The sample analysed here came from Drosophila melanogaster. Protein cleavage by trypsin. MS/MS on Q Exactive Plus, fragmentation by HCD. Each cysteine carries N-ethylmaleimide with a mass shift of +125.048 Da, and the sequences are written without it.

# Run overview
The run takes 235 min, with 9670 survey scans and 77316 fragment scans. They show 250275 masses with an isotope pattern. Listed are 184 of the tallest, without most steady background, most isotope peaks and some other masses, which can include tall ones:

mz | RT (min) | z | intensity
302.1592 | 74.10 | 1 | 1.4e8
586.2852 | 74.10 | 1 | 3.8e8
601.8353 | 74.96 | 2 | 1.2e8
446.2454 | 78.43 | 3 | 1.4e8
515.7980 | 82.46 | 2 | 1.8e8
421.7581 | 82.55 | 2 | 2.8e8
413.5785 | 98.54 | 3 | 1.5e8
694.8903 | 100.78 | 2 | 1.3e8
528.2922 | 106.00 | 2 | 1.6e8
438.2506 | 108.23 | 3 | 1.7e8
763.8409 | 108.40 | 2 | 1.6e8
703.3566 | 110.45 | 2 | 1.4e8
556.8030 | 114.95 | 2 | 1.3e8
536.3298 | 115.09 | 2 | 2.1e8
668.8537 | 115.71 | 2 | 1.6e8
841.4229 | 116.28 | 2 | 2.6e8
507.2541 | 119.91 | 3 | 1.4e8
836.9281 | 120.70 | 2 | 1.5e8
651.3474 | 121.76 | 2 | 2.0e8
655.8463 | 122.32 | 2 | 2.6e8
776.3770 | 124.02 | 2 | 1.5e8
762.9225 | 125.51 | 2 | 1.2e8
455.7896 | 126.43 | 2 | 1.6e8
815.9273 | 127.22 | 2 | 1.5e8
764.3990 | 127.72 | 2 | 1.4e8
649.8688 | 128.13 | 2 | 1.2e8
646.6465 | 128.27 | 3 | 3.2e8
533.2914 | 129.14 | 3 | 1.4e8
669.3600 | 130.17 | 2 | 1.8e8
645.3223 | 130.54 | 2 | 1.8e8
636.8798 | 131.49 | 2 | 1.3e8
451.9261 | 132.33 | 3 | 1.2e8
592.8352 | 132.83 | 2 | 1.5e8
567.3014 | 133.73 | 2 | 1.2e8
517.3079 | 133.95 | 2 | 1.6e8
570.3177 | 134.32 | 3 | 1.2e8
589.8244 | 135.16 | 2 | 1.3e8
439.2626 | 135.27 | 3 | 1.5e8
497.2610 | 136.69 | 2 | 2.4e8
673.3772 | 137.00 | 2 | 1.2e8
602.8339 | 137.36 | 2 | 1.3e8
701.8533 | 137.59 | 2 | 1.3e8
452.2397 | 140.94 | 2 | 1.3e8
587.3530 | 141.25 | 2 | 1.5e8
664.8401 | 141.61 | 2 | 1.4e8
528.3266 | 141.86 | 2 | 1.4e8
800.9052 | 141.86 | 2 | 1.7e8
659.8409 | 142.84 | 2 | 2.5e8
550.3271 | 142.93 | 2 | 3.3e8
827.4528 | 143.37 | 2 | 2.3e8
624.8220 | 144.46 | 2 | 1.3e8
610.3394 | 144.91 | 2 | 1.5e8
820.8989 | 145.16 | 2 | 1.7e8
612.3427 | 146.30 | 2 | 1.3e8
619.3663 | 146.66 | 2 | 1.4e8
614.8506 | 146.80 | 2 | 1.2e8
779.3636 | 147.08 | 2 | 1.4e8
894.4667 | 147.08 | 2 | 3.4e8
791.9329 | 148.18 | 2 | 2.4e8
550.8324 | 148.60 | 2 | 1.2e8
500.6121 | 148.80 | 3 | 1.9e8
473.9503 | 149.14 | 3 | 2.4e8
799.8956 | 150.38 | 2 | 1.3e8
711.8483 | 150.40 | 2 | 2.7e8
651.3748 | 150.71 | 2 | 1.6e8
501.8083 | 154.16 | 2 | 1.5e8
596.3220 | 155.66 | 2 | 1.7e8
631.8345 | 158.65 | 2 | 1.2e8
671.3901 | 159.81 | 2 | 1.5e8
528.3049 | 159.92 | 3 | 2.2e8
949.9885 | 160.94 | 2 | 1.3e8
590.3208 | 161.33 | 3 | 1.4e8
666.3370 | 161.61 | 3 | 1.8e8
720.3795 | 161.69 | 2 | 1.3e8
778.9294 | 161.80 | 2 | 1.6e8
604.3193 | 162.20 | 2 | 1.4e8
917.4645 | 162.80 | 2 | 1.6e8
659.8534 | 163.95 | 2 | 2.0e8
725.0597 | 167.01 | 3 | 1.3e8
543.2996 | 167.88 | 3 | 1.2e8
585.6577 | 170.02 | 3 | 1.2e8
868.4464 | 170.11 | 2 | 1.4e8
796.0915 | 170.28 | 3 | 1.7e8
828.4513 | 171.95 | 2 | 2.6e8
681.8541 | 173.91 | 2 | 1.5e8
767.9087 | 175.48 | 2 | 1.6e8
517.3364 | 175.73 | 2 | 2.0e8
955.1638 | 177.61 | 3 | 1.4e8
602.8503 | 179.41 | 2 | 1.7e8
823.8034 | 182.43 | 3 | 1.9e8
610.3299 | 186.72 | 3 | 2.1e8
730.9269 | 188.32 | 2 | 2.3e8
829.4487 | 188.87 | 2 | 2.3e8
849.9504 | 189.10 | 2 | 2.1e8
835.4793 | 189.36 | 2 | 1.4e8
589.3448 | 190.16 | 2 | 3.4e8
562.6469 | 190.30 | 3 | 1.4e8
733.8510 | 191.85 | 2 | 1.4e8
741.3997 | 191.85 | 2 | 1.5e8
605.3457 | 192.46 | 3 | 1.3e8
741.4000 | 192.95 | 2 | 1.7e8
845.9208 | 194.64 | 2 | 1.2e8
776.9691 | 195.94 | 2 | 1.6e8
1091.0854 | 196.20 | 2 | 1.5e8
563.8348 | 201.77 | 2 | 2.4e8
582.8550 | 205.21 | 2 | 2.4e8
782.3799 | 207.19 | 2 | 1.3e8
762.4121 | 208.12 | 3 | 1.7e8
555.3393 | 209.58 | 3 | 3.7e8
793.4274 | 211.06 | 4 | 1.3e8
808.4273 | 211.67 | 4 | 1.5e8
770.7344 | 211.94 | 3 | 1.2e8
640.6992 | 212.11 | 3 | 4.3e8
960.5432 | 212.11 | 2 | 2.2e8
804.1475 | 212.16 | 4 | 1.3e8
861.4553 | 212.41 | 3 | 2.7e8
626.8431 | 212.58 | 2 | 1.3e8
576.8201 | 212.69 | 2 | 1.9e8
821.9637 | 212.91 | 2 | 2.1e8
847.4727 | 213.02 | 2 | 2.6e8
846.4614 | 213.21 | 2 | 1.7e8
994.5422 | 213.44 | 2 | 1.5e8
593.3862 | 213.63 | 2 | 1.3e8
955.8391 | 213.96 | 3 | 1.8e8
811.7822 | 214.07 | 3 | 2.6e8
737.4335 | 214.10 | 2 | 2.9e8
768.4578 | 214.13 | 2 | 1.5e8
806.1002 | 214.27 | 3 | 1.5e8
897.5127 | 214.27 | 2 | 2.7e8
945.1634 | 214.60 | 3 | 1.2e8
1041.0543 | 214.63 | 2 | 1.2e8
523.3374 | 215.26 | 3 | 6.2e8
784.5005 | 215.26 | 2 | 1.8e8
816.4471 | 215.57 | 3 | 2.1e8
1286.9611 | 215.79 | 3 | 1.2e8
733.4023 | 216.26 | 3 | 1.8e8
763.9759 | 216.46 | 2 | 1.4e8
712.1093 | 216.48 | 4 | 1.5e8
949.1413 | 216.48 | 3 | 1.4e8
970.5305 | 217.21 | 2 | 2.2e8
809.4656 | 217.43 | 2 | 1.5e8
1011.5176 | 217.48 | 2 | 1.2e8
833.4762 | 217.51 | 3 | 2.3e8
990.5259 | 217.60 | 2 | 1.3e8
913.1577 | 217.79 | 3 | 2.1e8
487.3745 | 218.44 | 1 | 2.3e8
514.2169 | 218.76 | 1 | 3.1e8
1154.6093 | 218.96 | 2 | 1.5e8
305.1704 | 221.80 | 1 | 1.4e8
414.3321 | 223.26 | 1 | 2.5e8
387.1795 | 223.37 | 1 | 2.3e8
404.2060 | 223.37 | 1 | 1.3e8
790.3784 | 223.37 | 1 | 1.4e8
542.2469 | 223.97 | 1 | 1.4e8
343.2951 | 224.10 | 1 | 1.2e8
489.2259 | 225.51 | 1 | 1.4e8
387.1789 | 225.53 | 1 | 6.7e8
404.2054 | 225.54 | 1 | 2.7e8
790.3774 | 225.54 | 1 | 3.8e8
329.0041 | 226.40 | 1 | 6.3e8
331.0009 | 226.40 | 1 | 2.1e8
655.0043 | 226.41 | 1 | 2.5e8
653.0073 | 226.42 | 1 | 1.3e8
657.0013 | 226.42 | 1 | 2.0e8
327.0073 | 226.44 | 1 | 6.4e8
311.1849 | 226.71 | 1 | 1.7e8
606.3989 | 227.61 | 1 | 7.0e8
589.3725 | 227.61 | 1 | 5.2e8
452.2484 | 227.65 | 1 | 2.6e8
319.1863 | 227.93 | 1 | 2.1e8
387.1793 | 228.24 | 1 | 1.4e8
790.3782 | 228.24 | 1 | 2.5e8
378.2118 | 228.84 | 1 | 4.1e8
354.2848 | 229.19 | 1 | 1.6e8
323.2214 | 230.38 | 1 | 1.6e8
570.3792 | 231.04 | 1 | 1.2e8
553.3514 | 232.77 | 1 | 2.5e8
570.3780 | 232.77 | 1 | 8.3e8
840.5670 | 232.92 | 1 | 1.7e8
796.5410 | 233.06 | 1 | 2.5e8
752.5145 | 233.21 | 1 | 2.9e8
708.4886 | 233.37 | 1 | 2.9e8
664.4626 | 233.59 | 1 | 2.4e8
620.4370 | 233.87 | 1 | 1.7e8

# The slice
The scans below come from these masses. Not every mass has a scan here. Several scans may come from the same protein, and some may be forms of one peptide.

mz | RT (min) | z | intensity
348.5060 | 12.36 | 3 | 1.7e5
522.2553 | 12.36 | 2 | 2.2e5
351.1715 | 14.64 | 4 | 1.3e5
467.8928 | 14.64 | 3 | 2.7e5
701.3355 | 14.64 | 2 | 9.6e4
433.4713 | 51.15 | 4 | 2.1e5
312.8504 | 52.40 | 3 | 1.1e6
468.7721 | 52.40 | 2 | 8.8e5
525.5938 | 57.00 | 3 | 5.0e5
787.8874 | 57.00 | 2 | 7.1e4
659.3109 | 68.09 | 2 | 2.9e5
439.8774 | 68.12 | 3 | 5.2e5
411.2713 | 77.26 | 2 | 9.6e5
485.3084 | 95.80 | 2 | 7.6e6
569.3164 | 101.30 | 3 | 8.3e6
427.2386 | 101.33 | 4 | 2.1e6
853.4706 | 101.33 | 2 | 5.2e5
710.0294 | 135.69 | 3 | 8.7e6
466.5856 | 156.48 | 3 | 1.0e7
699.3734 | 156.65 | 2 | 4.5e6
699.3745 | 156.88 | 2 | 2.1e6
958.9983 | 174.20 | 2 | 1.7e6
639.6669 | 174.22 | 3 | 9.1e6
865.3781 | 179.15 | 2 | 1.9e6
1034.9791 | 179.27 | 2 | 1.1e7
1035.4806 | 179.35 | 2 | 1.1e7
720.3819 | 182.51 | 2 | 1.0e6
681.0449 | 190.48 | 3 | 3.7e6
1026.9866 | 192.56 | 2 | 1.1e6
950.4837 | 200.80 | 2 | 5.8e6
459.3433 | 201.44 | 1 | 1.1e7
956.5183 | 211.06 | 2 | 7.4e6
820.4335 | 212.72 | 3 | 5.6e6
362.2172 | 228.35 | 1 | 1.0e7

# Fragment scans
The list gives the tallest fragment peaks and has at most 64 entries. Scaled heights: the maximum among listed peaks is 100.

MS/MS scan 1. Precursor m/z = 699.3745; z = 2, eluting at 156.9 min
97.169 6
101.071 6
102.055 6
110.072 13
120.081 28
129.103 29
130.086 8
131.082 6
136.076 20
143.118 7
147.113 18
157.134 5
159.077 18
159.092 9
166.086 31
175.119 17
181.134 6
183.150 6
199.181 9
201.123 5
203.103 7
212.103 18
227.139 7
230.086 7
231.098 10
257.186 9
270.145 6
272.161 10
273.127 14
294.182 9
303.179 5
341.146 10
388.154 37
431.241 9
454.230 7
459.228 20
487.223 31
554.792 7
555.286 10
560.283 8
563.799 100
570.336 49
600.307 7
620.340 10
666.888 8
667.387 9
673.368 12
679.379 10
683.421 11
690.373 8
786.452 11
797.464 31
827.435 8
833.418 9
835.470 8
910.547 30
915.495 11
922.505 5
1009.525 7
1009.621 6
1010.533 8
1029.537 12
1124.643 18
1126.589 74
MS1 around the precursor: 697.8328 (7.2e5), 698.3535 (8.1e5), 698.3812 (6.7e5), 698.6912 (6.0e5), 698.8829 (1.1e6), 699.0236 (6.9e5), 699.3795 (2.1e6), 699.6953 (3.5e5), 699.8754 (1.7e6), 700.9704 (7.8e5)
Peptide call: SAIPNEILEHFK
Probability: 0.99
Could also be: n/a
Fragment annotation: 102.06 [imm E]; 110.07 [imm H]; 120.08 [imm F]; 129.10 [y1-H2O]; 130.09 [y1-NH3]; 131.08 [a2]; 147.11 [y1]; 159.08 [b2]; 272.16 [b3]; 294.18 [y2]; 341.15 [int. PNE]; 431.24 [y3]; 454.23 [int. IPNE]; 554.79 [y9-H2O 2+]; 555.29 [y9-NH3 2+]; 560.28 [y4]; 563.80 [y9 2+]; 620.34 [y10 2+]; 673.37 [y5]; 690.37 [precursor-H2O 2+]; 786.45 [y6]; 915.50 [y7]; 1029.54 [y8]; 1126.59 [y9]

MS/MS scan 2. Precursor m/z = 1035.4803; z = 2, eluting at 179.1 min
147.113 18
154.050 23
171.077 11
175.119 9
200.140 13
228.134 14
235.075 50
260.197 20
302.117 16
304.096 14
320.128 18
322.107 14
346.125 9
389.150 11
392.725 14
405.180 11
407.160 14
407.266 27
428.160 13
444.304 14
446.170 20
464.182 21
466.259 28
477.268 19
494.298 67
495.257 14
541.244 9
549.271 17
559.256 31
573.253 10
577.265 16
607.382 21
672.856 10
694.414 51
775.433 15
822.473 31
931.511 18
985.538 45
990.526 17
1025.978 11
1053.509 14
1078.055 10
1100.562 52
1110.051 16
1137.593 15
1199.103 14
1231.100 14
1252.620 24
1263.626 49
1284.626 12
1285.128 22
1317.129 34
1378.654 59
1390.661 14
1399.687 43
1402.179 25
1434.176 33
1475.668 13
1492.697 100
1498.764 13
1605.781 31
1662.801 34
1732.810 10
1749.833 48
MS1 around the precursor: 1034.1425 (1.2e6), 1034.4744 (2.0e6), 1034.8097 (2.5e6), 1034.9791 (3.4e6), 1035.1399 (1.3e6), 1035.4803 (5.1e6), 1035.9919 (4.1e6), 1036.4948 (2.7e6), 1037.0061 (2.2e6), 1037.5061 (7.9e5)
Peptide call: ATM(+15.99)SGLNDYDYQSLSFLK with an M+1 precursor
Probability: 0.99
Could also be: n/a
Fragment annotation: 147.11 [y1]; 200.14 [int. LN-CO]; 228.13 [int. LN]; 235.08 [int. M(+15.99)S]; 260.20 [y2]; 302.12 [b3-H2O]; 320.13 [b3]; 389.15 [b4-H2O]; 405.18 [int. M(+15.99)SGL]; 407.16 [b4]; 407.27 [y3]; 446.17 [b5-H2O]; 464.18 [b5]; 477.27 [y4-NH3]; 494.30 [y4]; 549.27 [a6]; 559.26 [b6-H2O]; 577.27 [b6]; 607.38 [y5]; 694.41 [y6]; 822.47 [y7]; 985.54 [y8]; 1025.98 [precursor-H2O 2+]; 1100.56 [y9]; 1263.63 [y10]; 1378.65 [y11]; 1475.67 [y12-NH3]; 1492.70 [y12]; 1605.78 [y13]; 1662.80 [y14]; 1732.81 [y15-NH3]; 1749.83 [y15]

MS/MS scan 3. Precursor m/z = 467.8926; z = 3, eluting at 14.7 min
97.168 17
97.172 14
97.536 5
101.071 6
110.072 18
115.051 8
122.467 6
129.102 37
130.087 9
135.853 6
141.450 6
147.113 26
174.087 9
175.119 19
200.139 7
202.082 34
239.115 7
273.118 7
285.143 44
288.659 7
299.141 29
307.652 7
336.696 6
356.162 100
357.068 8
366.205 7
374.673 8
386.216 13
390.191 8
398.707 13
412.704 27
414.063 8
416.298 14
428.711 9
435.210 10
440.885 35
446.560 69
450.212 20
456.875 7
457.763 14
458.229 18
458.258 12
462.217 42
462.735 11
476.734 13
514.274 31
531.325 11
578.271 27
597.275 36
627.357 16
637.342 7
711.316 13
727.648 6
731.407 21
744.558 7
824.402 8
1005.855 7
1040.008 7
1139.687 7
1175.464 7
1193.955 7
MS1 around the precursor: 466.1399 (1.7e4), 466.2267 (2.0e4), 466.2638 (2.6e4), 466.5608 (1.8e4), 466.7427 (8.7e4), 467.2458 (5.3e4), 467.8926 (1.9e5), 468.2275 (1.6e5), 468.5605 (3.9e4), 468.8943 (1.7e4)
Peptide call: SDRTHNLQQM(+15.99)R
Probability: 0.99
Could also be: n/a
Fragment annotation: 101.07 [imm Q]; 110.07 [imm H]; 175.12 [y1]; 299.14 [b5 2+]; 356.16 [b6 2+]; 386.22 [y3-CH4SO]; 412.70 [b7 2+]; 446.56 [precursor-CH4SO 3+]; 450.21 [y3]; 462.22 [precursor-NH3 3+]; 476.73 [b8 2+]; 514.27 [y4-CH4SO]; 578.27 [y4]; 597.28 [b5]; 627.36 [y5-CH4SO]; 711.32 [b6]; 824.40 [b7]

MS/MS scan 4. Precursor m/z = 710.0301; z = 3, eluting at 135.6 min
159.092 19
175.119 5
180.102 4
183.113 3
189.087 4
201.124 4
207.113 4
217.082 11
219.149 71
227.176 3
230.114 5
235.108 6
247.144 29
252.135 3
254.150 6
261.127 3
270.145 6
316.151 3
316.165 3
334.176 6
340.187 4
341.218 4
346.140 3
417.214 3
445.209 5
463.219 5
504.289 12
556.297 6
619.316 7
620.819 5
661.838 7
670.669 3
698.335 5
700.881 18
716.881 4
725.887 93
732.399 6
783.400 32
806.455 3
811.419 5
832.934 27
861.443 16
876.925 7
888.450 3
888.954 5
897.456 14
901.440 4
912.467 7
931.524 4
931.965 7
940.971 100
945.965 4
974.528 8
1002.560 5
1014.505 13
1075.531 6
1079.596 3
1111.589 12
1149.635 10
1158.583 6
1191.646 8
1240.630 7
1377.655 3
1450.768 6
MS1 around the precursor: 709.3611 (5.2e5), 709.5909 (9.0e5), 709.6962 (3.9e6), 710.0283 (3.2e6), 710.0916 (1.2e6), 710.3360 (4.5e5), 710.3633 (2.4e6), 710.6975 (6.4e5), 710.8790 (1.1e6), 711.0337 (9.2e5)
Peptide call: VFSEVDPIEHIEIDNSRK with an M+1 precursor
Probability: 0.99
Could also be: n/a
Fragment annotation: 189.09 [int. SE-CO]; 207.11 [int. FS-CO]; 217.08 [int. SE]; 219.15 [a2]; 235.11 [int. FS]; 247.14 [b2]; 316.15 [int. SEV]; 316.17 [b3-H2O]; 334.18 [b3]; 340.19 [int. PIE]; 445.21 [b4-H2O]; 463.22 [b4]; 504.29 [y4]; 556.30 [y9 2+]; 619.32 [y5]; 620.82 [y10 2+]; 716.88 [y12-H2O 2+]; 725.89 [y12 2+]; 732.40 [y6]; 783.40 [y13 2+]; 832.93 [y14 2+]; 861.44 [y7]; 888.45 [y15-H2O 2+]; 888.95 [y15-H2O 2+ isotope]; 897.46 [y15 2+]; 931.97 [y16-H2O 2+]; 940.97 [y16 2+]; 974.53 [y8]; 1014.51 [y17 2+]; 1111.59 [y9]; 1240.63 [y10]; 1450.77 [y12]

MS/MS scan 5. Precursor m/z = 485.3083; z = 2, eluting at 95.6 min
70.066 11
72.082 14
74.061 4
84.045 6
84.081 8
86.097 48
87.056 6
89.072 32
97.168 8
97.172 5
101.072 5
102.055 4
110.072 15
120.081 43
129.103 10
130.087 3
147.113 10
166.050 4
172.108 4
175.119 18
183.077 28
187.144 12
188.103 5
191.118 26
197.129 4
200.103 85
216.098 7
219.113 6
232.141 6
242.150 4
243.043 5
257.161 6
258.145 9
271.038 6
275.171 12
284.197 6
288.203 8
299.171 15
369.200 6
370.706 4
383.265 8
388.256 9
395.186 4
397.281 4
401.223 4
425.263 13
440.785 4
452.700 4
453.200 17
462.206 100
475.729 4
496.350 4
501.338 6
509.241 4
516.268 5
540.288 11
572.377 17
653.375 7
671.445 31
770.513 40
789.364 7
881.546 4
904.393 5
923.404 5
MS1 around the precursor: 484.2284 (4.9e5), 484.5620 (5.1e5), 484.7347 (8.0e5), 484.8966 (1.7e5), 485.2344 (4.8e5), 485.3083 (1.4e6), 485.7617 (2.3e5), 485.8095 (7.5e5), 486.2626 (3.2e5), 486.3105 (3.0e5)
Peptide call: AQVVALIQK
Probability: 0.99
Could also be: n/a
Fragment annotation: 72.08 [imm V]; 84.05 [imm Q-NH3]; 84.08 [imm K-NH3]; 86.10 [imm L/I]; 101.07 [imm Q]; 129.10 [y1-H2O]; 130.09 [y1-NH3]; 147.11 [y1]; 172.11 [a2]; 183.08 [b2-NH3]; 200.10 [b2]; 242.15 [int. IQ]; 257.16 [y2-H2O]; 258.15 [y2-NH3]; 275.17 [y2]; 284.20 [int. VAL]; 299.17 [b3]; 383.27 [int. VVAL]; 388.26 [y3]; 397.28 [int. VALI]; 501.34 [y4]; 572.38 [y5]; 671.45 [y6]; 770.51 [y7]; 881.55 [y8-NH3]

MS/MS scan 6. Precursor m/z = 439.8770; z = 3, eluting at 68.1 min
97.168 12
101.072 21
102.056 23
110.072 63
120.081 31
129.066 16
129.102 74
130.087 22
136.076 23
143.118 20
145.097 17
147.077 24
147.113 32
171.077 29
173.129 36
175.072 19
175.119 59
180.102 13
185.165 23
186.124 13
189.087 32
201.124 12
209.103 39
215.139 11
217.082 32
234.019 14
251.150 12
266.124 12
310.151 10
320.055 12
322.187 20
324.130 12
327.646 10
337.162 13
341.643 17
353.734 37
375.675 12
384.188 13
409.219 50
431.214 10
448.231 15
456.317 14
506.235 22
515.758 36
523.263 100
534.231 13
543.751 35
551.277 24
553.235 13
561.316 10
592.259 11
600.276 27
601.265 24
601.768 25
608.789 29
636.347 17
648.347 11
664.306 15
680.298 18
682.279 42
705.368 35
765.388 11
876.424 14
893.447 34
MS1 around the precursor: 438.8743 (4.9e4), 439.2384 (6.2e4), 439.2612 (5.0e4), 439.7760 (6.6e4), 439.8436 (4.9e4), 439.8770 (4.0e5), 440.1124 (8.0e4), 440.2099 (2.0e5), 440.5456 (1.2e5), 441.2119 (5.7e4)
Peptide call: TDAHQELNSFR
Probability: 0.99
Could also be: n/a
Fragment annotation: 101.07 [imm Q]; 102.06 [imm E]; 110.07 [imm H]; 120.08 [imm F]; 175.12 [y1]; 189.09 [a2]; 209.10 [int. AH]; 217.08 [b2]; 266.12 [int. HQ]; 322.19 [y2]; 324.13 [int. DAH]; 337.16 [int. AHQ]; 341.64 [b6 2+]; 409.22 [y3]; 506.24 [y4-NH3]; 515.76 [y8 2+]; 523.26 [y4]; 551.28 [y9 2+]; 553.24 [b5]; 600.28 [y10-NH3 2+]; 608.79 [y10 2+]; 636.35 [y5]; 682.28 [b6]; 765.39 [y6]; 876.42 [y7-NH3]; 893.45 [y7]

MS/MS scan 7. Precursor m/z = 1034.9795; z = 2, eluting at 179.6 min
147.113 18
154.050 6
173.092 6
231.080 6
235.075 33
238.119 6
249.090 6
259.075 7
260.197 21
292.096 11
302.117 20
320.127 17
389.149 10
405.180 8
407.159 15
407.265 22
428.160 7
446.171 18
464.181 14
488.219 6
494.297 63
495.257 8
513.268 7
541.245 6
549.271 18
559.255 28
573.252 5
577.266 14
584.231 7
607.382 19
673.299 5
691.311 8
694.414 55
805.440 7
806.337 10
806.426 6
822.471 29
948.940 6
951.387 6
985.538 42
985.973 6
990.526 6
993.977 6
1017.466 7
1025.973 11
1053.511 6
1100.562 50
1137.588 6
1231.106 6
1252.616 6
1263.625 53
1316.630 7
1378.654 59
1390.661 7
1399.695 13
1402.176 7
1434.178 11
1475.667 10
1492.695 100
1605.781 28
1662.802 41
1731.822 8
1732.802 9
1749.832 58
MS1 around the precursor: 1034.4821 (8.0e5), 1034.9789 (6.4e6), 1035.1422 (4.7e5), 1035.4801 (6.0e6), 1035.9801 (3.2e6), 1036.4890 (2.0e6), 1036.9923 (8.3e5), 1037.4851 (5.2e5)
Peptide call: ATM(+15.99)SGLNDYDYQSLSFLK
Probability: 0.99
Could also be: n/a
Fragment annotation: 147.11 [y1]; 173.09 [b2]; 231.08 [int. TM(+15.99)-H2O]; 235.08 [int. M(+15.99)S]; 249.09 [int. TM(+15.99)]; 260.20 [y2]; 292.10 [int. M(+15.99)SG]; 302.12 [b3-H2O]; 320.13 [b3]; 389.15 [b4-H2O]; 405.18 [int. M(+15.99)SGL]; 407.16 [b4]; 407.27 [y3]; 446.17 [b5-H2O]; 464.18 [b5]; 494.30 [y4]; 513.27 [b6-CH4SO]; 549.27 [a6]; 559.26 [b6-H2O]; 577.27 [b6]; 607.38 [y5]; 673.30 [b7-H2O]; 691.31 [b7]; 694.41 [y6]; 805.44 [y7-NH3]; 806.34 [b8]; 822.47 [y7]; 948.94 [y16 2+]; 951.39 [b9-H2O]; 985.54 [y8]; 1025.97 [precursor-H2O 2+]; 1100.56 [y9]; 1263.63 [y10]; 1378.65 [y11]; 1475.67 [y12-NH3]; 1492.70 [y12]; 1605.78 [y13]; 1662.80 [y14]; 1731.82 [y15-H2O]; 1732.80 [y15-NH3]; 1749.83 [y15]

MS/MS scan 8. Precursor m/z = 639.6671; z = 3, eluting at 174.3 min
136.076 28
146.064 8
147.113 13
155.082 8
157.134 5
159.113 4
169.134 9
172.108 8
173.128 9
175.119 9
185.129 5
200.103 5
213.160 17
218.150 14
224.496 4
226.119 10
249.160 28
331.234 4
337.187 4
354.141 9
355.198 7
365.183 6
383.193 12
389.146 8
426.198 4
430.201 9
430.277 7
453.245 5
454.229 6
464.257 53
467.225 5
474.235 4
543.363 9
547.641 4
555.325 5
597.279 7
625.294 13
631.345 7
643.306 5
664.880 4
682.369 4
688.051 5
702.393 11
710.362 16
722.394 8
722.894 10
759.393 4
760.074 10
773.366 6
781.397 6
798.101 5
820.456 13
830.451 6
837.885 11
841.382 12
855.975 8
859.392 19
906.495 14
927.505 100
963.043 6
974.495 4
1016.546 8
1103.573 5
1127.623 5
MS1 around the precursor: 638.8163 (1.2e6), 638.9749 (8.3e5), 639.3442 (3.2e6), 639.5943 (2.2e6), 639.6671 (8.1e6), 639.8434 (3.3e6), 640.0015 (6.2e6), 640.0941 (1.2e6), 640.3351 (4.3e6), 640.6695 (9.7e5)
Peptide call: QASLAGDFSIPQFSHIAK
Probability: 0.99
Could also be: n/a
Fragment annotation: 147.11 [y1]; 157.13 [int. LA-CO]; 172.11 [a2]; 185.13 [int. LA]; 200.10 [b2]; 218.15 [y2]; 226.12 [int. PQ]; 331.23 [y3]; 383.19 [b4-NH3]; 453.25 [b5-H2O]; 454.23 [b5-NH3]; 464.26 [y8 2+]; 555.33 [y5]; 597.28 [int. PQFSH]; 625.29 [b7-H2O]; 643.31 [b7]; 702.39 [y6]; 710.36 [int. PQFSHI]; 759.39 [y14 2+]; 830.45 [y7]; 859.39 [b9-H2O]; 927.51 [y8]; 1127.62 [y10]

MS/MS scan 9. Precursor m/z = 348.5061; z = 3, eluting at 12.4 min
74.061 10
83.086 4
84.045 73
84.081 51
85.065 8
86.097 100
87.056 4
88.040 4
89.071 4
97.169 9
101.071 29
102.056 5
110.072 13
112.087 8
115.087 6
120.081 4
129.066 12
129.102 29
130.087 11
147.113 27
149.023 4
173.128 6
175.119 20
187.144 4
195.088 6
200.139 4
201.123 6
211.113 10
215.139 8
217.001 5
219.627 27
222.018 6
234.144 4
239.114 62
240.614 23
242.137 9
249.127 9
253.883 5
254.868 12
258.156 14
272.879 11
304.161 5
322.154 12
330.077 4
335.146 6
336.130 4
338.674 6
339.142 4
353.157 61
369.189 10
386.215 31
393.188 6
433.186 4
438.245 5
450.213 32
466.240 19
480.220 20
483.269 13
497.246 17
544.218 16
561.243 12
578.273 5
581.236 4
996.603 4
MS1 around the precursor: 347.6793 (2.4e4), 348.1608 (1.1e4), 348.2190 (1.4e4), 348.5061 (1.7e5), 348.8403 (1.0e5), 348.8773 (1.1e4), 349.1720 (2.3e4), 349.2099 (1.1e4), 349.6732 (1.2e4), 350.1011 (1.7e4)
Compared with scan 3, the neutral mass is about 358.16 Da lighter. Shared peaks include scan 3's y1, y3 and y4. Shifted by that mass: scan 3's b5 to 239.11 (b2 here), b6 to 353.16 (b3 here), b7 to 466.24 (b4 here).
Peptide call: THNLQQM(+15.99)R
Probability: 0.99
Could also be: n/a
Fragment annotation: 74.06 [a1]; 84.05 [imm Q-NH3]; 86.10 [imm L/I]; 87.06 [imm N]; 101.07 [imm Q]; 110.07 [imm H]; 112.09 [imm R-NH3]; 175.12 [y1]; 239.11 [b2]; 258.16 [y2-CH4SO]; 322.15 [y2]; 335.15 [b3-H2O]; 336.13 [b3-NH3]; 353.16 [b3]; 386.22 [y3-CH4SO]; 433.19 [y3-NH3]; 438.25 [a4]; 450.21 [y3]; 466.24 [b4]; 561.24 [y4-NH3]; 578.27 [y4]

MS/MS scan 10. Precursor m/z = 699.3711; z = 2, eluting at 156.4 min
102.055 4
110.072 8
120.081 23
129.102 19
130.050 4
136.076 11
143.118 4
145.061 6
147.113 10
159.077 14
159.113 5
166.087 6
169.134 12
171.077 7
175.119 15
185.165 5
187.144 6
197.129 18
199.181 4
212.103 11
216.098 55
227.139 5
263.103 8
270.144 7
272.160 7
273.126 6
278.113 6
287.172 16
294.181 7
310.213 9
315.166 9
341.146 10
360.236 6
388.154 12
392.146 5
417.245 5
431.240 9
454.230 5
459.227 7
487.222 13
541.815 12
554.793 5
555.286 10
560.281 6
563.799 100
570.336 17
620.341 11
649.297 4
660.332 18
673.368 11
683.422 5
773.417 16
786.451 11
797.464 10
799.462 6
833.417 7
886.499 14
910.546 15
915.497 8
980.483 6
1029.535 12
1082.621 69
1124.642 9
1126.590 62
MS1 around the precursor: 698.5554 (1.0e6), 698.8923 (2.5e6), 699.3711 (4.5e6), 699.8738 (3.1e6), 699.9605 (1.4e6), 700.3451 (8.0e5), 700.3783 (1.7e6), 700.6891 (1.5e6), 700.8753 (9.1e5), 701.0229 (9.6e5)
Same precursor as scan 1 and at about the same time. Recurring here: that scan's y4, y5, y6, y7, y8, y9, y9 2+ and y10 2+.
Peptide call: SAIPNEILEHFK
Probability: 0.90
Could also be: n/a
Fragment annotation: 102.06 [imm E]; 110.07 [imm H]; 120.08 [imm F]; 129.10 [y1-H2O]; 147.11 [y1]; 159.08 [b2]; 272.16 [b3]; 294.18 [y2]; 341.15 [int. PNE]; 431.24 [y3]; 454.23 [int. IPNE]; 554.79 [y9-H2O 2+]; 555.29 [y9-NH3 2+]; 560.28 [y4]; 563.80 [y9 2+]; 620.34 [y10 2+]; 673.37 [y5]; 786.45 [y6]; 915.50 [y7]; 1029.54 [y8]; 1126.59 [y9]

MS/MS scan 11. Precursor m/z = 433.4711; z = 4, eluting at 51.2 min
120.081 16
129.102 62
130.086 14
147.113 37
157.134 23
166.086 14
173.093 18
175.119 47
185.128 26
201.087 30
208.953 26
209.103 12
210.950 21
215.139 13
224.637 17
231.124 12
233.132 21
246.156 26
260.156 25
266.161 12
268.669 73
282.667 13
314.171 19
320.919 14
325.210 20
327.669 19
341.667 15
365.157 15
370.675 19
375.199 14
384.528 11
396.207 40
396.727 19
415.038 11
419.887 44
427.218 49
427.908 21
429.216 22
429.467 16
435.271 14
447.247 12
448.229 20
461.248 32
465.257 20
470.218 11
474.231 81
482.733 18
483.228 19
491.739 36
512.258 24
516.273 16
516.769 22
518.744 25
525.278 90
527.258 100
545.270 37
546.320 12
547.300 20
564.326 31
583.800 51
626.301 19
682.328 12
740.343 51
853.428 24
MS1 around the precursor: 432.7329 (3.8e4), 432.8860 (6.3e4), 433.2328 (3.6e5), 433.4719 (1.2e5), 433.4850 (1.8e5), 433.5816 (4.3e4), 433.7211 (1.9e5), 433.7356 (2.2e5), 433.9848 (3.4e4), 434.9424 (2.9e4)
Peptide call: TRTDAHQELNSFRR
Probability: 0.90
Could also be: n/a
Fragment annotation: 120.08 [imm F]; 175.12 [y1]; 341.67 [b6 2+]; 396.21 [y9 3+]; 396.73 [y6 2+]; 419.89 [y10 3+]; 429.22 [precursor-NH3 4+]; 429.47 [precursor-NH3 4+ isotope]; 461.25 [y7 2+]; 470.22 [b8 2+]; 474.23 [b4]; 516.27 [y8-H2O 2+]; 516.77 [y8-NH3 2+]; 525.28 [y8 2+]; 527.26 [b5-H2O]; 545.27 [b5]; 682.33 [b6]
Another precursor seems to contribute: KHQAVLAEINNHEAR, charge 4, m/z 433.23; its peaks: 246.16 [y2]; 266.16 [b2]; 375.20 [y3]; 465.26 [b4]; 512.26 [y4]; 564.33 [b5]; 626.30 [y5]; 740.34 [y6]; 853.43 [y7]

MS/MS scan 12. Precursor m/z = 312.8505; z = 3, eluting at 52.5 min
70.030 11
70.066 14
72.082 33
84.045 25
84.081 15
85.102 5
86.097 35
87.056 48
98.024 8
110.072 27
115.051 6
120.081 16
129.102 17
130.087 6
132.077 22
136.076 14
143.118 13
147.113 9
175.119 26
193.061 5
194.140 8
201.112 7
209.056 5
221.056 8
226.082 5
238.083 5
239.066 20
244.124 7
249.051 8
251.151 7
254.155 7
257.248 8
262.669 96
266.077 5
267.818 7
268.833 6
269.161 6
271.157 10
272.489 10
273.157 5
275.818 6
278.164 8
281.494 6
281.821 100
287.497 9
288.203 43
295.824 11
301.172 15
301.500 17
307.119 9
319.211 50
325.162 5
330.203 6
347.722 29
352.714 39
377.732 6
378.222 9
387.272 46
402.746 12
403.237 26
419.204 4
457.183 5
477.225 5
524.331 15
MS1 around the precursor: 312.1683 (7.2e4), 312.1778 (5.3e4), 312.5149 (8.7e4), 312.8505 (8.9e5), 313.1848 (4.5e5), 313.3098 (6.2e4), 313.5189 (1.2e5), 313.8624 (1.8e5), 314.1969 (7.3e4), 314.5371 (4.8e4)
Peptide call: NQGLHVLR
Probability: 0.99
Could also be: n/a
Fragment annotation: 72.08 [imm V]; 84.05 [imm Q-NH3]; 86.10 [imm L/I]; 87.06 [a1]; 110.07 [imm H]; 175.12 [y1]; 194.14 [y3 2+]; 226.08 [b2-NH3]; 251.15 [int. LH]; 254.16 [y4-NH3 2+]; 262.67 [y4 2+]; 288.20 [y2]; 319.21 [y5 2+]; 347.72 [y6 2+]; 387.27 [y3]; 403.24 [y7-NH3 2+]; 524.33 [y4]

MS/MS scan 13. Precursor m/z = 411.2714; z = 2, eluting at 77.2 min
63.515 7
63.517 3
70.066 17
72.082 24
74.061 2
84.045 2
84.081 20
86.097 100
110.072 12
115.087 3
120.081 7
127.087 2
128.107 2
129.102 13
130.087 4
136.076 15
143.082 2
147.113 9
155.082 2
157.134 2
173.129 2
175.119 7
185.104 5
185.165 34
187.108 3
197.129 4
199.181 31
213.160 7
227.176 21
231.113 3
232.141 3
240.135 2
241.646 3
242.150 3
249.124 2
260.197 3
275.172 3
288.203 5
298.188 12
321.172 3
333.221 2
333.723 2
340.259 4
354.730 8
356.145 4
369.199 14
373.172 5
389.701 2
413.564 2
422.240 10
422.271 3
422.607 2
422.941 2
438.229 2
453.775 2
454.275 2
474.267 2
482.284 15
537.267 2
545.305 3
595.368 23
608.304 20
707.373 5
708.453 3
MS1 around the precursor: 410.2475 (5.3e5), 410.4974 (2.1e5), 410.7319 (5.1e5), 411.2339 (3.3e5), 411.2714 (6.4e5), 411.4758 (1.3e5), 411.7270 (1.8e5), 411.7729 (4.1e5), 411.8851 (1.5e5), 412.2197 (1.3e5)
Peptide call: LLLIHGR
Probability: 0.90
Could also be: n/a
Fragment annotation: 86.10 [imm L/I]; 110.07 [imm H]; 175.12 [y1]; 199.18 [a2]; 227.18 [b2]; 232.14 [y2]; 241.65 [y4 2+]; 298.19 [y5 2+]; 340.26 [b3]; 354.73 [y6 2+]; 369.20 [y3]; 482.28 [y4]; 595.37 [y5]; 708.45 [y6]

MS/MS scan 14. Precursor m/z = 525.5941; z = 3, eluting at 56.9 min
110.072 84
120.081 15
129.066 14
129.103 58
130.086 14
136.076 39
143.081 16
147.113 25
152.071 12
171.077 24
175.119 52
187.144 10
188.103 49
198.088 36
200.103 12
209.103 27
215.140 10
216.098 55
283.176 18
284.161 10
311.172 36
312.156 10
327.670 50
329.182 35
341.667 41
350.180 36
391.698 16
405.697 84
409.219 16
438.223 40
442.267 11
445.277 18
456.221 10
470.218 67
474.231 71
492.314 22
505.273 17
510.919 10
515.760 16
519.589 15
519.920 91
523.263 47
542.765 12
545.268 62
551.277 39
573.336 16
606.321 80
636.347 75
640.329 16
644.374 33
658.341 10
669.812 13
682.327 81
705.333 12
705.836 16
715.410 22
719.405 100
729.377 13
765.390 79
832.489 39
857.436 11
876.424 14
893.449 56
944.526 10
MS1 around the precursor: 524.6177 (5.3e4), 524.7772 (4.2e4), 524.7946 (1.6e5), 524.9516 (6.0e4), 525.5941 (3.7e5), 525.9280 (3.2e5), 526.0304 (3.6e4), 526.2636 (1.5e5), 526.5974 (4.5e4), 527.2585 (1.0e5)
Against scan 11, the neutral mass is about 156.09 Da lighter. Recurring here: that scan's b4, b5, b6, b6 2+, b8 2+ and y1.
Peptide call: TRTDAHQELNSFR
Probability: 0.99
Could also be: n/a
Fragment annotation: 110.07 [imm H]; 120.08 [imm F]; 175.12 [y1]; 209.10 [int. AH]; 341.67 [b6 2+]; 405.70 [b7 2+]; 409.22 [y3]; 438.22 [y7-H2O 2+]; 456.22 [b4-H2O]; 470.22 [b8 2+]; 474.23 [b4]; 515.76 [y8 2+]; 519.59 [precursor-H2O 3+]; 519.92 [precursor-NH3 3+]; 523.26 [y4]; 542.77 [y9-NH3 2+]; 545.27 [b5]; 551.28 [y9 2+]; 636.35 [y5]; 682.33 [b6]; 765.39 [y6]; 876.42 [y7-NH3]; 893.45 [y7]
Another precursor seems to contribute: KAELESAQAAQAQVK, charge 3, m/z 524.62; its peaks: 147.11 [y1]; 329.18 [b3]; 442.27 [b4]; 445.28 [y4]; 573.34 [y5]; 644.37 [y6]; 658.34 [b6]; 715.41 [y7]; 729.38 [b7]; 857.44 [b8]

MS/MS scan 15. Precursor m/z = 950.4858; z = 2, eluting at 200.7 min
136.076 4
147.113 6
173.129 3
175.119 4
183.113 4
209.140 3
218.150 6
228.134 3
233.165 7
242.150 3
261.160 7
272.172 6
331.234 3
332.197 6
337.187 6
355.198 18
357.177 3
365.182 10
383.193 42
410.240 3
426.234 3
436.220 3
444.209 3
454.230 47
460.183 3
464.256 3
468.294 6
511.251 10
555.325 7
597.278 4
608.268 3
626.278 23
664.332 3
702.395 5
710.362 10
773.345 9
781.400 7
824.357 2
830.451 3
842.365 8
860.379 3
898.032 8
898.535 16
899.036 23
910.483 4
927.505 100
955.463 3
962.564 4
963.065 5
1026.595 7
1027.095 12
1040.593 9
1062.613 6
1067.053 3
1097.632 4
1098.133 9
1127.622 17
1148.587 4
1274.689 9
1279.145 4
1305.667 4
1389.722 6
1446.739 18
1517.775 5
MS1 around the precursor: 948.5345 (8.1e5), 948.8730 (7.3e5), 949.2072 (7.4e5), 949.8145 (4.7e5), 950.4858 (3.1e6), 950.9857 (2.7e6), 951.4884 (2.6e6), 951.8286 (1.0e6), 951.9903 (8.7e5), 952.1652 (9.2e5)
Against scan 8, the neutral mass is about 17.02 Da lighter. The peaks in common include scan 8's y1, y2, y3, y5, y6, y7, y8 and y10. Shifted by that mass: that scan's b7 to 626.28.
Peptide call: (-17.03)-QASLAGDFSIPQFSHIAK
Probability: 0.99
Could also be: n/a
Fragment annotation: 147.11 [y1]; 218.15 [y2]; 242.15 [int. LAG]; 331.23 [y3]; 355.20 [a4]; 357.18 [int. LAGD]; 365.18 [b4-H2O]; 383.19 [b4]; 426.23 [a5]; 436.22 [b5-H2O]; 454.23 [b5]; 468.29 [y4]; 511.25 [b6]; 555.33 [y5]; 597.28 [int. PQFSH]; 608.27 [b7-H2O]; 626.28 [b7]; 702.40 [y6]; 710.36 [int. PQFSHI]; 773.35 [b8]; 830.45 [y7]; 842.37 [b9-H2O]; 860.38 [b9]; 910.48 [y8-NH3]; 927.51 [y8]; 1040.59 [y9]; 1127.62 [y10]; 1274.69 [y11]; 1389.72 [y12]; 1446.74 [y13]; 1517.78 [y14]

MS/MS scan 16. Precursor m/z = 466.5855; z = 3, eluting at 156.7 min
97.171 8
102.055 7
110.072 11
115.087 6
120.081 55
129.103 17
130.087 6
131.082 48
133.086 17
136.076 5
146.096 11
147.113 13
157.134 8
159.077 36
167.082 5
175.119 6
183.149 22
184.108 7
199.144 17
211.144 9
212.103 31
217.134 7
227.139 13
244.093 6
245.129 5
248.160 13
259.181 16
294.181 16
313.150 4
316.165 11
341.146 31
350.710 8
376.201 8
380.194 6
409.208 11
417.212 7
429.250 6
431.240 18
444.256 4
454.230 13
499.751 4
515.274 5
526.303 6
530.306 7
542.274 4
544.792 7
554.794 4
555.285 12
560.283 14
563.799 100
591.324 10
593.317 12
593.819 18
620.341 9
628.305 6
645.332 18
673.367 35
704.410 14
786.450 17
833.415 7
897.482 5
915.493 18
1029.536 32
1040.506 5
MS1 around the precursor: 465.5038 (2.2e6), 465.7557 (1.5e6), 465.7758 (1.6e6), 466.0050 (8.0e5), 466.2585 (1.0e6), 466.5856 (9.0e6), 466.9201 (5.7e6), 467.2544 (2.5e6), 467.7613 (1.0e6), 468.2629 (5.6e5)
Same neutral mass as scan 1, at another charge and at about the same time. The peaks in common include scan 1's y3, y4, y5, y6, y7, y8, y9 2+ and y10 2+.
Peptide call: SAIPNEILEHFK
Probability: 0.99
Could also be: n/a
Fragment annotation: 102.06 [imm E]; 110.07 [imm H]; 120.08 [imm F]; 129.10 [y1-H2O]; 130.09 [y1-NH3]; 131.08 [a2]; 147.11 [y1]; 159.08 [b2]; 183.15 [int. IP-CO]; 184.11 [int. PN-CO]; 211.14 [int. IP]; 212.10 [int. PN]; 244.09 [int. NE]; 294.18 [y2]; 341.15 [int. PNE]; 376.20 [y9 3+]; 380.19 [int. LEH]; 431.24 [y3]; 454.23 [int. IPNE]; 515.27 [y8 2+]; 542.27 [y4-H2O]; 554.79 [y9-H2O 2+]; 555.29 [y9-NH3 2+]; 560.28 [y4]; 563.80 [y9 2+]; 620.34 [y10 2+]; 673.37 [y5]; 786.45 [y6]; 897.48 [y7-H2O]; 915.49 [y7]; 1029.54 [y8]

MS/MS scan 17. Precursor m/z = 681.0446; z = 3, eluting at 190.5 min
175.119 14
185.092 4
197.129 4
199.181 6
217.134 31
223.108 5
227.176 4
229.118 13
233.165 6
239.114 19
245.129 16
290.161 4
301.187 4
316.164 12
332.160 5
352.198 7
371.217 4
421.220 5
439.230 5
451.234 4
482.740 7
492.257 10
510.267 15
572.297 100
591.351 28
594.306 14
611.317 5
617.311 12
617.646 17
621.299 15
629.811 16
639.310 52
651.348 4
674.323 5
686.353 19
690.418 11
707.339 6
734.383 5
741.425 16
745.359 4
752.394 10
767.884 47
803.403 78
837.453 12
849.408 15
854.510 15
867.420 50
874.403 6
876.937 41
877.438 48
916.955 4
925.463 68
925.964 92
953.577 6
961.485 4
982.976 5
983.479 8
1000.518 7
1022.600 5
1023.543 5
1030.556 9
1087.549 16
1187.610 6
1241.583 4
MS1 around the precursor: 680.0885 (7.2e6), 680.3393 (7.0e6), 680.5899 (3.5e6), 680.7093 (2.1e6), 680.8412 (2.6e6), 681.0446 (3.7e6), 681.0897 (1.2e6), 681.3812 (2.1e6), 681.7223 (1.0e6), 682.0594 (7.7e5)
Peptide call: KINLSQGLVSYM(+15.99)VPSFLK with an M+1 precursor
Probability: 0.90
Could also be: n/a
Fragment annotation: 371.22 [b7 2+]; 591.35 [y5]; 690.42 [y6]; 734.38 [y13-NH3 2+]; 741.43 [b7]; 837.45 [y7]; 854.51 [b8]; 953.58 [b9]; 1000.52 [y8]; 1022.60 [b10-H2O]; 1087.55 [y9]

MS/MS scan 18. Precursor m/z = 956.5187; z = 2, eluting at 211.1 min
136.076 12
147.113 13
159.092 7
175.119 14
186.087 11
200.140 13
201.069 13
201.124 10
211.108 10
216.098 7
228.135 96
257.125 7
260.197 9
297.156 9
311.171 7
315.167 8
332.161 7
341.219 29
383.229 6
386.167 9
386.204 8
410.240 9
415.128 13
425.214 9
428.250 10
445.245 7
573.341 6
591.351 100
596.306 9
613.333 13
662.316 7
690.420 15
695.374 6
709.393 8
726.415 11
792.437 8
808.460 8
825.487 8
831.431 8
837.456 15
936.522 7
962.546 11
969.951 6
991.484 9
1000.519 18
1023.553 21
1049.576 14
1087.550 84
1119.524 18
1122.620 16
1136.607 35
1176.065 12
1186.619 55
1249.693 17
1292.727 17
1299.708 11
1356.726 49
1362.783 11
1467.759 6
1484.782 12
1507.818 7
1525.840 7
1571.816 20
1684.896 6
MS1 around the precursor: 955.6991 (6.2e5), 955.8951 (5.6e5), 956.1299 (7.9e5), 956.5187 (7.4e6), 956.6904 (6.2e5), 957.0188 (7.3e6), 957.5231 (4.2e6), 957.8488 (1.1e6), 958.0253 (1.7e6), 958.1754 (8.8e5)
Peptide call: INLSQGLVSYM(+15.99)VPSFLK
Probability: 0.99
Could also be: n/a
Fragment annotation: 136.08 [imm Y]; 147.11 [y1]; 186.09 [int. QG]; 200.14 [a2]; 201.12 [int. LS]; 211.11 [b2-NH3]; 216.10 [int. SQ]; 228.14 [b2]; 260.20 [y2]; 297.16 [int. NLS-H2O]; 315.17 [int. NLS]; 332.16 [int. PSF]; 341.22 [b3]; 386.20 [int. LSQG]; 410.24 [b4-H2O]; 428.25 [b4]; 445.25 [int. PSFL]; 573.34 [y5-H2O]; 591.35 [y5]; 596.31 [b6-NH3]; 613.33 [b6]; 690.42 [y6]; 709.39 [b7-NH3]; 726.42 [b7]; 808.46 [b8-NH3]; 825.49 [b8]; 837.46 [y7]; 936.52 [y8-CH4SO]; 1000.52 [y8]; 1023.55 [y9-CH4SO]; 1087.55 [y9]; 1122.62 [y10-CH4SO]; 1186.62 [y10]; 1292.73 [y12-CH4SO]; 1299.71 [y11]; 1356.73 [y12]; 1467.76 [y13-NH3]; 1484.78 [y13]; 1507.82 [y14-CH4SO]; 1571.82 [y14]; 1684.90 [y15]

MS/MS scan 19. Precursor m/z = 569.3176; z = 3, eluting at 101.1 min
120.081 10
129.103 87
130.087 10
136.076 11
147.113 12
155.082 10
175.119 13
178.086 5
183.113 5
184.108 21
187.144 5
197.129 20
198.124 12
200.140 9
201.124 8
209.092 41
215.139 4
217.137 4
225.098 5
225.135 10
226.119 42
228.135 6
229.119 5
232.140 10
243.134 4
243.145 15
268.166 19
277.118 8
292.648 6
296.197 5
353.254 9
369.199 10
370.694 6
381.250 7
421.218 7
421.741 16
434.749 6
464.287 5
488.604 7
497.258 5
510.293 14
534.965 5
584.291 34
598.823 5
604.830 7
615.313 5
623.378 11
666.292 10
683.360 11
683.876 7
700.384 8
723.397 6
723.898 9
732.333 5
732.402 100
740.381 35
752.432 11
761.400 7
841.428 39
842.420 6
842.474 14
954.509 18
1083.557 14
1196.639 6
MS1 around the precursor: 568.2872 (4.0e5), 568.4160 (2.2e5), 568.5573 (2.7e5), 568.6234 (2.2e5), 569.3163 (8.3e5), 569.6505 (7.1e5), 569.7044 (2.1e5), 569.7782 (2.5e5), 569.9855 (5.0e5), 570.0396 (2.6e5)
Peptide call: NKPGLLELTGVSQHGR
Probability: 0.99
Could also be: n/a
Fragment annotation: 155.08 [int. PG]; 175.12 [y1]; 187.14 [int. LT-CO]; 197.13 [int. LT-H2O]; 215.14 [int. LT]; 225.14 [b2-H2O]; 226.12 [b2-NH3]; 232.14 [y2]; 243.13 [int. LE]; 243.15 [b2]; 268.17 [int. PGL]; 292.65 [y5 2+]; 369.20 [y3]; 370.69 [y7 2+]; 381.25 [int. PGLL]; 421.22 [y8 2+]; 488.60 [y14 3+]; 497.26 [y4]; 510.29 [int. PGLLE]; 584.29 [y5]; 598.82 [y11 2+]; 623.38 [int. PGLLEL]; 683.36 [y6]; 683.88 [y13 2+]; 723.40 [y14-H2O 2+]; 723.90 [y14-H2O 2+ isotope]; 732.40 [y14 2+]; 740.38 [y7]; 752.43 [b7]; 841.43 [y8]; 954.51 [y9]; 1083.56 [y10]; 1196.64 [y11]

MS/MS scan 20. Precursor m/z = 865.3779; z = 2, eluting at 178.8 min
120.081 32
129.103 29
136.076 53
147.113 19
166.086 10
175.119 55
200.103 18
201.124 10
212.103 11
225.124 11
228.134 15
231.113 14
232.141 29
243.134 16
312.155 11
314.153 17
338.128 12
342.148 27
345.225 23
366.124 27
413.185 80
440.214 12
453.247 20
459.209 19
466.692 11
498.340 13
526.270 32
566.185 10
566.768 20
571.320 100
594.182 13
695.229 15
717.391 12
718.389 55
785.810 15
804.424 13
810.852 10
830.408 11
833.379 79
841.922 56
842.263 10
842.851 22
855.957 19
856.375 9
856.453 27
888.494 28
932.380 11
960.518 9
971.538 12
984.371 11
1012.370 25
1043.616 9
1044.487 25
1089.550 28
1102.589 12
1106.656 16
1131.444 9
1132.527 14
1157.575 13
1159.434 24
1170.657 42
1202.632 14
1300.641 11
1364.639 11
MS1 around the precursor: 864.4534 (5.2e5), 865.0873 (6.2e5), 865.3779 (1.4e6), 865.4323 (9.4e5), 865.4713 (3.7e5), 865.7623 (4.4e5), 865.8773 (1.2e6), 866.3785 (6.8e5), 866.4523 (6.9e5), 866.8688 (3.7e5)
Peptide call: CHCTM(+15.99)GLFPEIGR
Probability: 0.99
Could also be: n/a
Fragment annotation: 120.08 [imm F]; 175.12 [y1]; 232.14 [y2]; 338.13 [a2]; 345.23 [y3]; 366.12 [b2]; 566.19 [a3]; 571.32 [y5]; 594.18 [b3]; 695.23 [b4]; 718.39 [y6]; 833.38 [precursor-CH4SO 2+]; 842.26 [b5]; 856.38 [precursor-H2O 2+]; 888.49 [y8]; 971.54 [y9-CH4SO]; 984.37 [a7]; 1012.37 [b7]; 1131.44 [a8]; 1159.43 [b8]; 1300.64 [y11-CH4SO]; 1364.64 [y11]

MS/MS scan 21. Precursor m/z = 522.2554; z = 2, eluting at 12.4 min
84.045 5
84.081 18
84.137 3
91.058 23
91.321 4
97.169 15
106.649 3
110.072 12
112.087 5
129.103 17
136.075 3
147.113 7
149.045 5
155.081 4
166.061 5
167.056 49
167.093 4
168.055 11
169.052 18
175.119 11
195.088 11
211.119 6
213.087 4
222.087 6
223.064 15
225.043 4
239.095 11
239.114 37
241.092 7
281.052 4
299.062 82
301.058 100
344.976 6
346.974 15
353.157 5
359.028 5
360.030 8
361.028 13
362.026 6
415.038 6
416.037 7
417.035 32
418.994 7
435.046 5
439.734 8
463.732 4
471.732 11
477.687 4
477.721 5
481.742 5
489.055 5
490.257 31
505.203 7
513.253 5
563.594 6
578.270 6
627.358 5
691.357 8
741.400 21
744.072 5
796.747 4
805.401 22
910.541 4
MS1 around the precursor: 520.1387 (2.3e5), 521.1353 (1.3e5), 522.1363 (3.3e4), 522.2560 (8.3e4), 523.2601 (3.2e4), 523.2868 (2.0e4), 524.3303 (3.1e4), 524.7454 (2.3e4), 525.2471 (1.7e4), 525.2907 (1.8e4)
The same neutral mass as scan 9, at another charge and at about the same time. Shared peaks include scan 9's b2, b3, y1 and y4.
Peptide call: THNLQQM(+15.99)R
Probability: 0.99
Could also be: n/a
Fragment annotation: 84.05 [imm Q-NH3]; 110.07 [imm H]; 112.09 [imm R-NH3]; 175.12 [y1]; 211.12 [a2]; 239.11 [b2]; 353.16 [b3]; 439.73 [y7-CH4SO 2+]; 471.73 [y7 2+]; 490.26 [precursor-CH4SO 2+]; 513.25 [precursor-H2O 2+]; 578.27 [y4]; 627.36 [y5-CH4SO]; 691.36 [y5]; 741.40 [y6-CH4SO]; 805.40 [y6]

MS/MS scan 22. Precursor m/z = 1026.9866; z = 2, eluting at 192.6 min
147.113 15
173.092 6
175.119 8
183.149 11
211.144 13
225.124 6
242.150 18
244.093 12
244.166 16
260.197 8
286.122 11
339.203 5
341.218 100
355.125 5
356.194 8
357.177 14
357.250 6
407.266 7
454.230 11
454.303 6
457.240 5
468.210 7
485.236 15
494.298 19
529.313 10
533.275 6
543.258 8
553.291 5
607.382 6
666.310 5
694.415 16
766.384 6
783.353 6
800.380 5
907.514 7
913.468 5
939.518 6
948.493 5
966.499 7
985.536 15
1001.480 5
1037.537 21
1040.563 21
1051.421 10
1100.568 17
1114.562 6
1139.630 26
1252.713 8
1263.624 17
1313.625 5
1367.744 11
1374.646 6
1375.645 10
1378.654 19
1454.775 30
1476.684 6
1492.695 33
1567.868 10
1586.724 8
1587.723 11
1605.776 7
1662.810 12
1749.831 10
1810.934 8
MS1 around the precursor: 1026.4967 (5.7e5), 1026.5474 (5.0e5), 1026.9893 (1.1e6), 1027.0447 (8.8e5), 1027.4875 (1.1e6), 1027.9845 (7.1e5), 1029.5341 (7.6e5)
Compared with scan 7, the neutral mass is about 15.99 Da lighter. Shared peaks include that scan's y8, y9, y10, y11, y12, y13, y14 and y15.
Peptide call: ATMSGLNDYDYQSLSFLK
Probability: 0.99
Could also be: n/a
Fragment annotation: 147.11 [y1]; 173.09 [b2]; 260.20 [y2]; 286.12 [b3-H2O]; 407.27 [y3]; 494.30 [y4]; 543.26 [b6-H2O]; 607.38 [y5]; 694.42 [y6]; 985.54 [y8]; 1100.57 [y9]; 1263.62 [y10]; 1378.65 [y11]; 1492.70 [y12]; 1605.78 [y13]; 1662.81 [y14]; 1749.83 [y15]
Another precursor seems to contribute: IQNELSDIVTEEVQIPPK, charge 2, m/z 1026.54; its peaks: 242.15 [b2]; 244.17 [y2]; 341.22 [y3]; 356.19 [b3]; 454.30 [y4]; 485.24 [b4]; 800.38 [b7]; 913.47 [b8]; 939.52 [y8]; 1040.56 [y9]; 1139.63 [y10]; 1252.71 [y11]; 1367.74 [y12]; 1454.78 [y13]; 1567.87 [y14]; 1810.93 [y16]

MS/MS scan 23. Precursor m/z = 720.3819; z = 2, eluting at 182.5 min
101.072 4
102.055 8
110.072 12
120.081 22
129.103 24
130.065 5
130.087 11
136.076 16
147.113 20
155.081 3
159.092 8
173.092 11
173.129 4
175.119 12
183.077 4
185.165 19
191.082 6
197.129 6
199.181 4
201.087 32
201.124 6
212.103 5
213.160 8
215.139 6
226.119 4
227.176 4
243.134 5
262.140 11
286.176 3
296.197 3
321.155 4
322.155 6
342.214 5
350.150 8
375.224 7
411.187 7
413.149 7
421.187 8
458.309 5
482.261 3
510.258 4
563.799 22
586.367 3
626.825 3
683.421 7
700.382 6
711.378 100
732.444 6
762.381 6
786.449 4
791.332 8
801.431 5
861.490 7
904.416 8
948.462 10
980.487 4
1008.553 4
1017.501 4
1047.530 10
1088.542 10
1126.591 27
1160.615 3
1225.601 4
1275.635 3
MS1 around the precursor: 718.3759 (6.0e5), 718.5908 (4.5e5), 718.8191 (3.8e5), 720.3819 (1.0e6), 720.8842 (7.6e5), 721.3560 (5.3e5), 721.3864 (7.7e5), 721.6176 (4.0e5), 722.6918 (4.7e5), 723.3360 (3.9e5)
Peptide call: (+42.01)-SAIPNEILEHFK
Probability: 0.35
Could also be: n/a
Fragment annotation: 102.06 [a1]; 110.07 [imm H]; 120.08 [imm F]; 129.10 [y1-H2O]; 130.09 [y1-NH3]; 147.11 [y1]; 173.09 [a2]; 183.08 [b2-H2O]; 199.18 [int. IL-CO]; 201.09 [b2]; 212.10 [int. PN]; 215.14 [int. EI-CO]; 227.18 [int. IL]; 243.13 [int. EI]; 286.18 [a3]; 563.80 [y9 2+]; 711.38 [precursor-H2O 2+]; 786.45 [y6]; 1126.59 [y9]; 1275.64 [b11-H2O]

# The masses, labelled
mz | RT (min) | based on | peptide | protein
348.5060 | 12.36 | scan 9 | THNLQQM(+15.99)R | Nup154
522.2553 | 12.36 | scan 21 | THNLQQM(+15.99)R | Nup154
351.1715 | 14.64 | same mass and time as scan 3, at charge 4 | SDRTHNLQQM(+15.99)R | Nup154
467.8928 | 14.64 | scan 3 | SDRTHNLQQM(+15.99)R | Nup154
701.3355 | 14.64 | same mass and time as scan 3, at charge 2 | SDRTHNLQQM(+15.99)R | Nup154
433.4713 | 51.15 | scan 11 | TRTDAHQELNSFRR | Phospholipid-transporting ATPase (Q9VK06)
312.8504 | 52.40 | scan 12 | NQGLHVLR | Phospholipid-transporting ATPase (Q9VK06)
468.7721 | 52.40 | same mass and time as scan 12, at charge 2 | NQGLHVLR | Phospholipid-transporting ATPase (Q9VK06)
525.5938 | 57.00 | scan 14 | TRTDAHQELNSFR | Phospholipid-transporting ATPase (Q9VK06)
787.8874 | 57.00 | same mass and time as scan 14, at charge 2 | TRTDAHQELNSFR | Phospholipid-transporting ATPase (Q9VK06)
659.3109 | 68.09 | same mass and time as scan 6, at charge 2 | TDAHQELNSFR | Phospholipid-transporting ATPase (Q9VK06)
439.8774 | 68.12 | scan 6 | TDAHQELNSFR | Phospholipid-transporting ATPase (Q9VK06)
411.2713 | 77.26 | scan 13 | LLLIHGR | Phospholipid-transporting ATPase (Q9VK06)
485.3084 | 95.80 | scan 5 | AQVVALIQK | Phospholipid-transporting ATPase (Q9VK06)
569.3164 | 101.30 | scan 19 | NKPGLLELTGVSQHGR | Nup154
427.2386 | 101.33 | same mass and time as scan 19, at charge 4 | NKPGLLELTGVSQHGR | Nup154
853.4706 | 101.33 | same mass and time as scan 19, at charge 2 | NKPGLLELTGVSQHGR | Nup154
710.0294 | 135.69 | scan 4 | VFSEVDPIEHIEIDNSRK with an M+1 precursor | Nup154
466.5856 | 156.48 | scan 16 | SAIPNEILEHFK | Nup154
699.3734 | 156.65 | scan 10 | SAIPNEILEHFK | Nup154
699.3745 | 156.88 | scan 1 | SAIPNEILEHFK | Nup154
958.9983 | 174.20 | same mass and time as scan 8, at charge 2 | QASLAGDFSIPQFSHIAK | Phospholipid-transporting ATPase (Q9VK06)
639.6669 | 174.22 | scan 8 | QASLAGDFSIPQFSHIAK | Phospholipid-transporting ATPase (Q9VK06)
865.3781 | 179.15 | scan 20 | CHCTM(+15.99)GLFPEIGR | Nup154
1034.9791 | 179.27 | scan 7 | ATM(+15.99)SGLNDYDYQSLSFLK | Nup154
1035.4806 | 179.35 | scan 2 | ATM(+15.99)SGLNDYDYQSLSFLK with an M+1 precursor | Nup154
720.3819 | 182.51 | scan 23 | (+42.01)-SAIPNEILEHFK (only a guess) | Nup154, if the peptide is right
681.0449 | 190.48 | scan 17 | KINLSQGLVSYM(+15.99)VPSFLK with an M+1 precursor | Nup154
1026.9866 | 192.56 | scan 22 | ATMSGLNDYDYQSLSFLK | Nup154
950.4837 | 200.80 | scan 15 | (-17.03)-QASLAGDFSIPQFSHIAK | Phospholipid-transporting ATPase (Q9VK06)
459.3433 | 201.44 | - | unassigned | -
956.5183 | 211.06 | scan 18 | INLSQGLVSYM(+15.99)VPSFLK | Nup154
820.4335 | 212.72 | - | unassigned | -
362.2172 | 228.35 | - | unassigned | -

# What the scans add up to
- Scans 1, 2, 3, 4, 7, 9, 10, 16, 17, 18, 19, 20, 21 and 22: 9 peptides of Nuclear pore complex protein Nup154 (Nup154, Q9V463). These scans cover residues 27-71, 76-87, 91-103 and 232-267 of its 1365 residues. Scan 23 may belong here too.
- Scans 5, 6, 8, 11, 12, 13, 14 and 15: 7 peptides of Phospholipid-transporting ATPase (CG6263, Q9VK06). These scans cover residues 907-914, 918-931, 976-984 and 1019-1043 of its 1256 residues.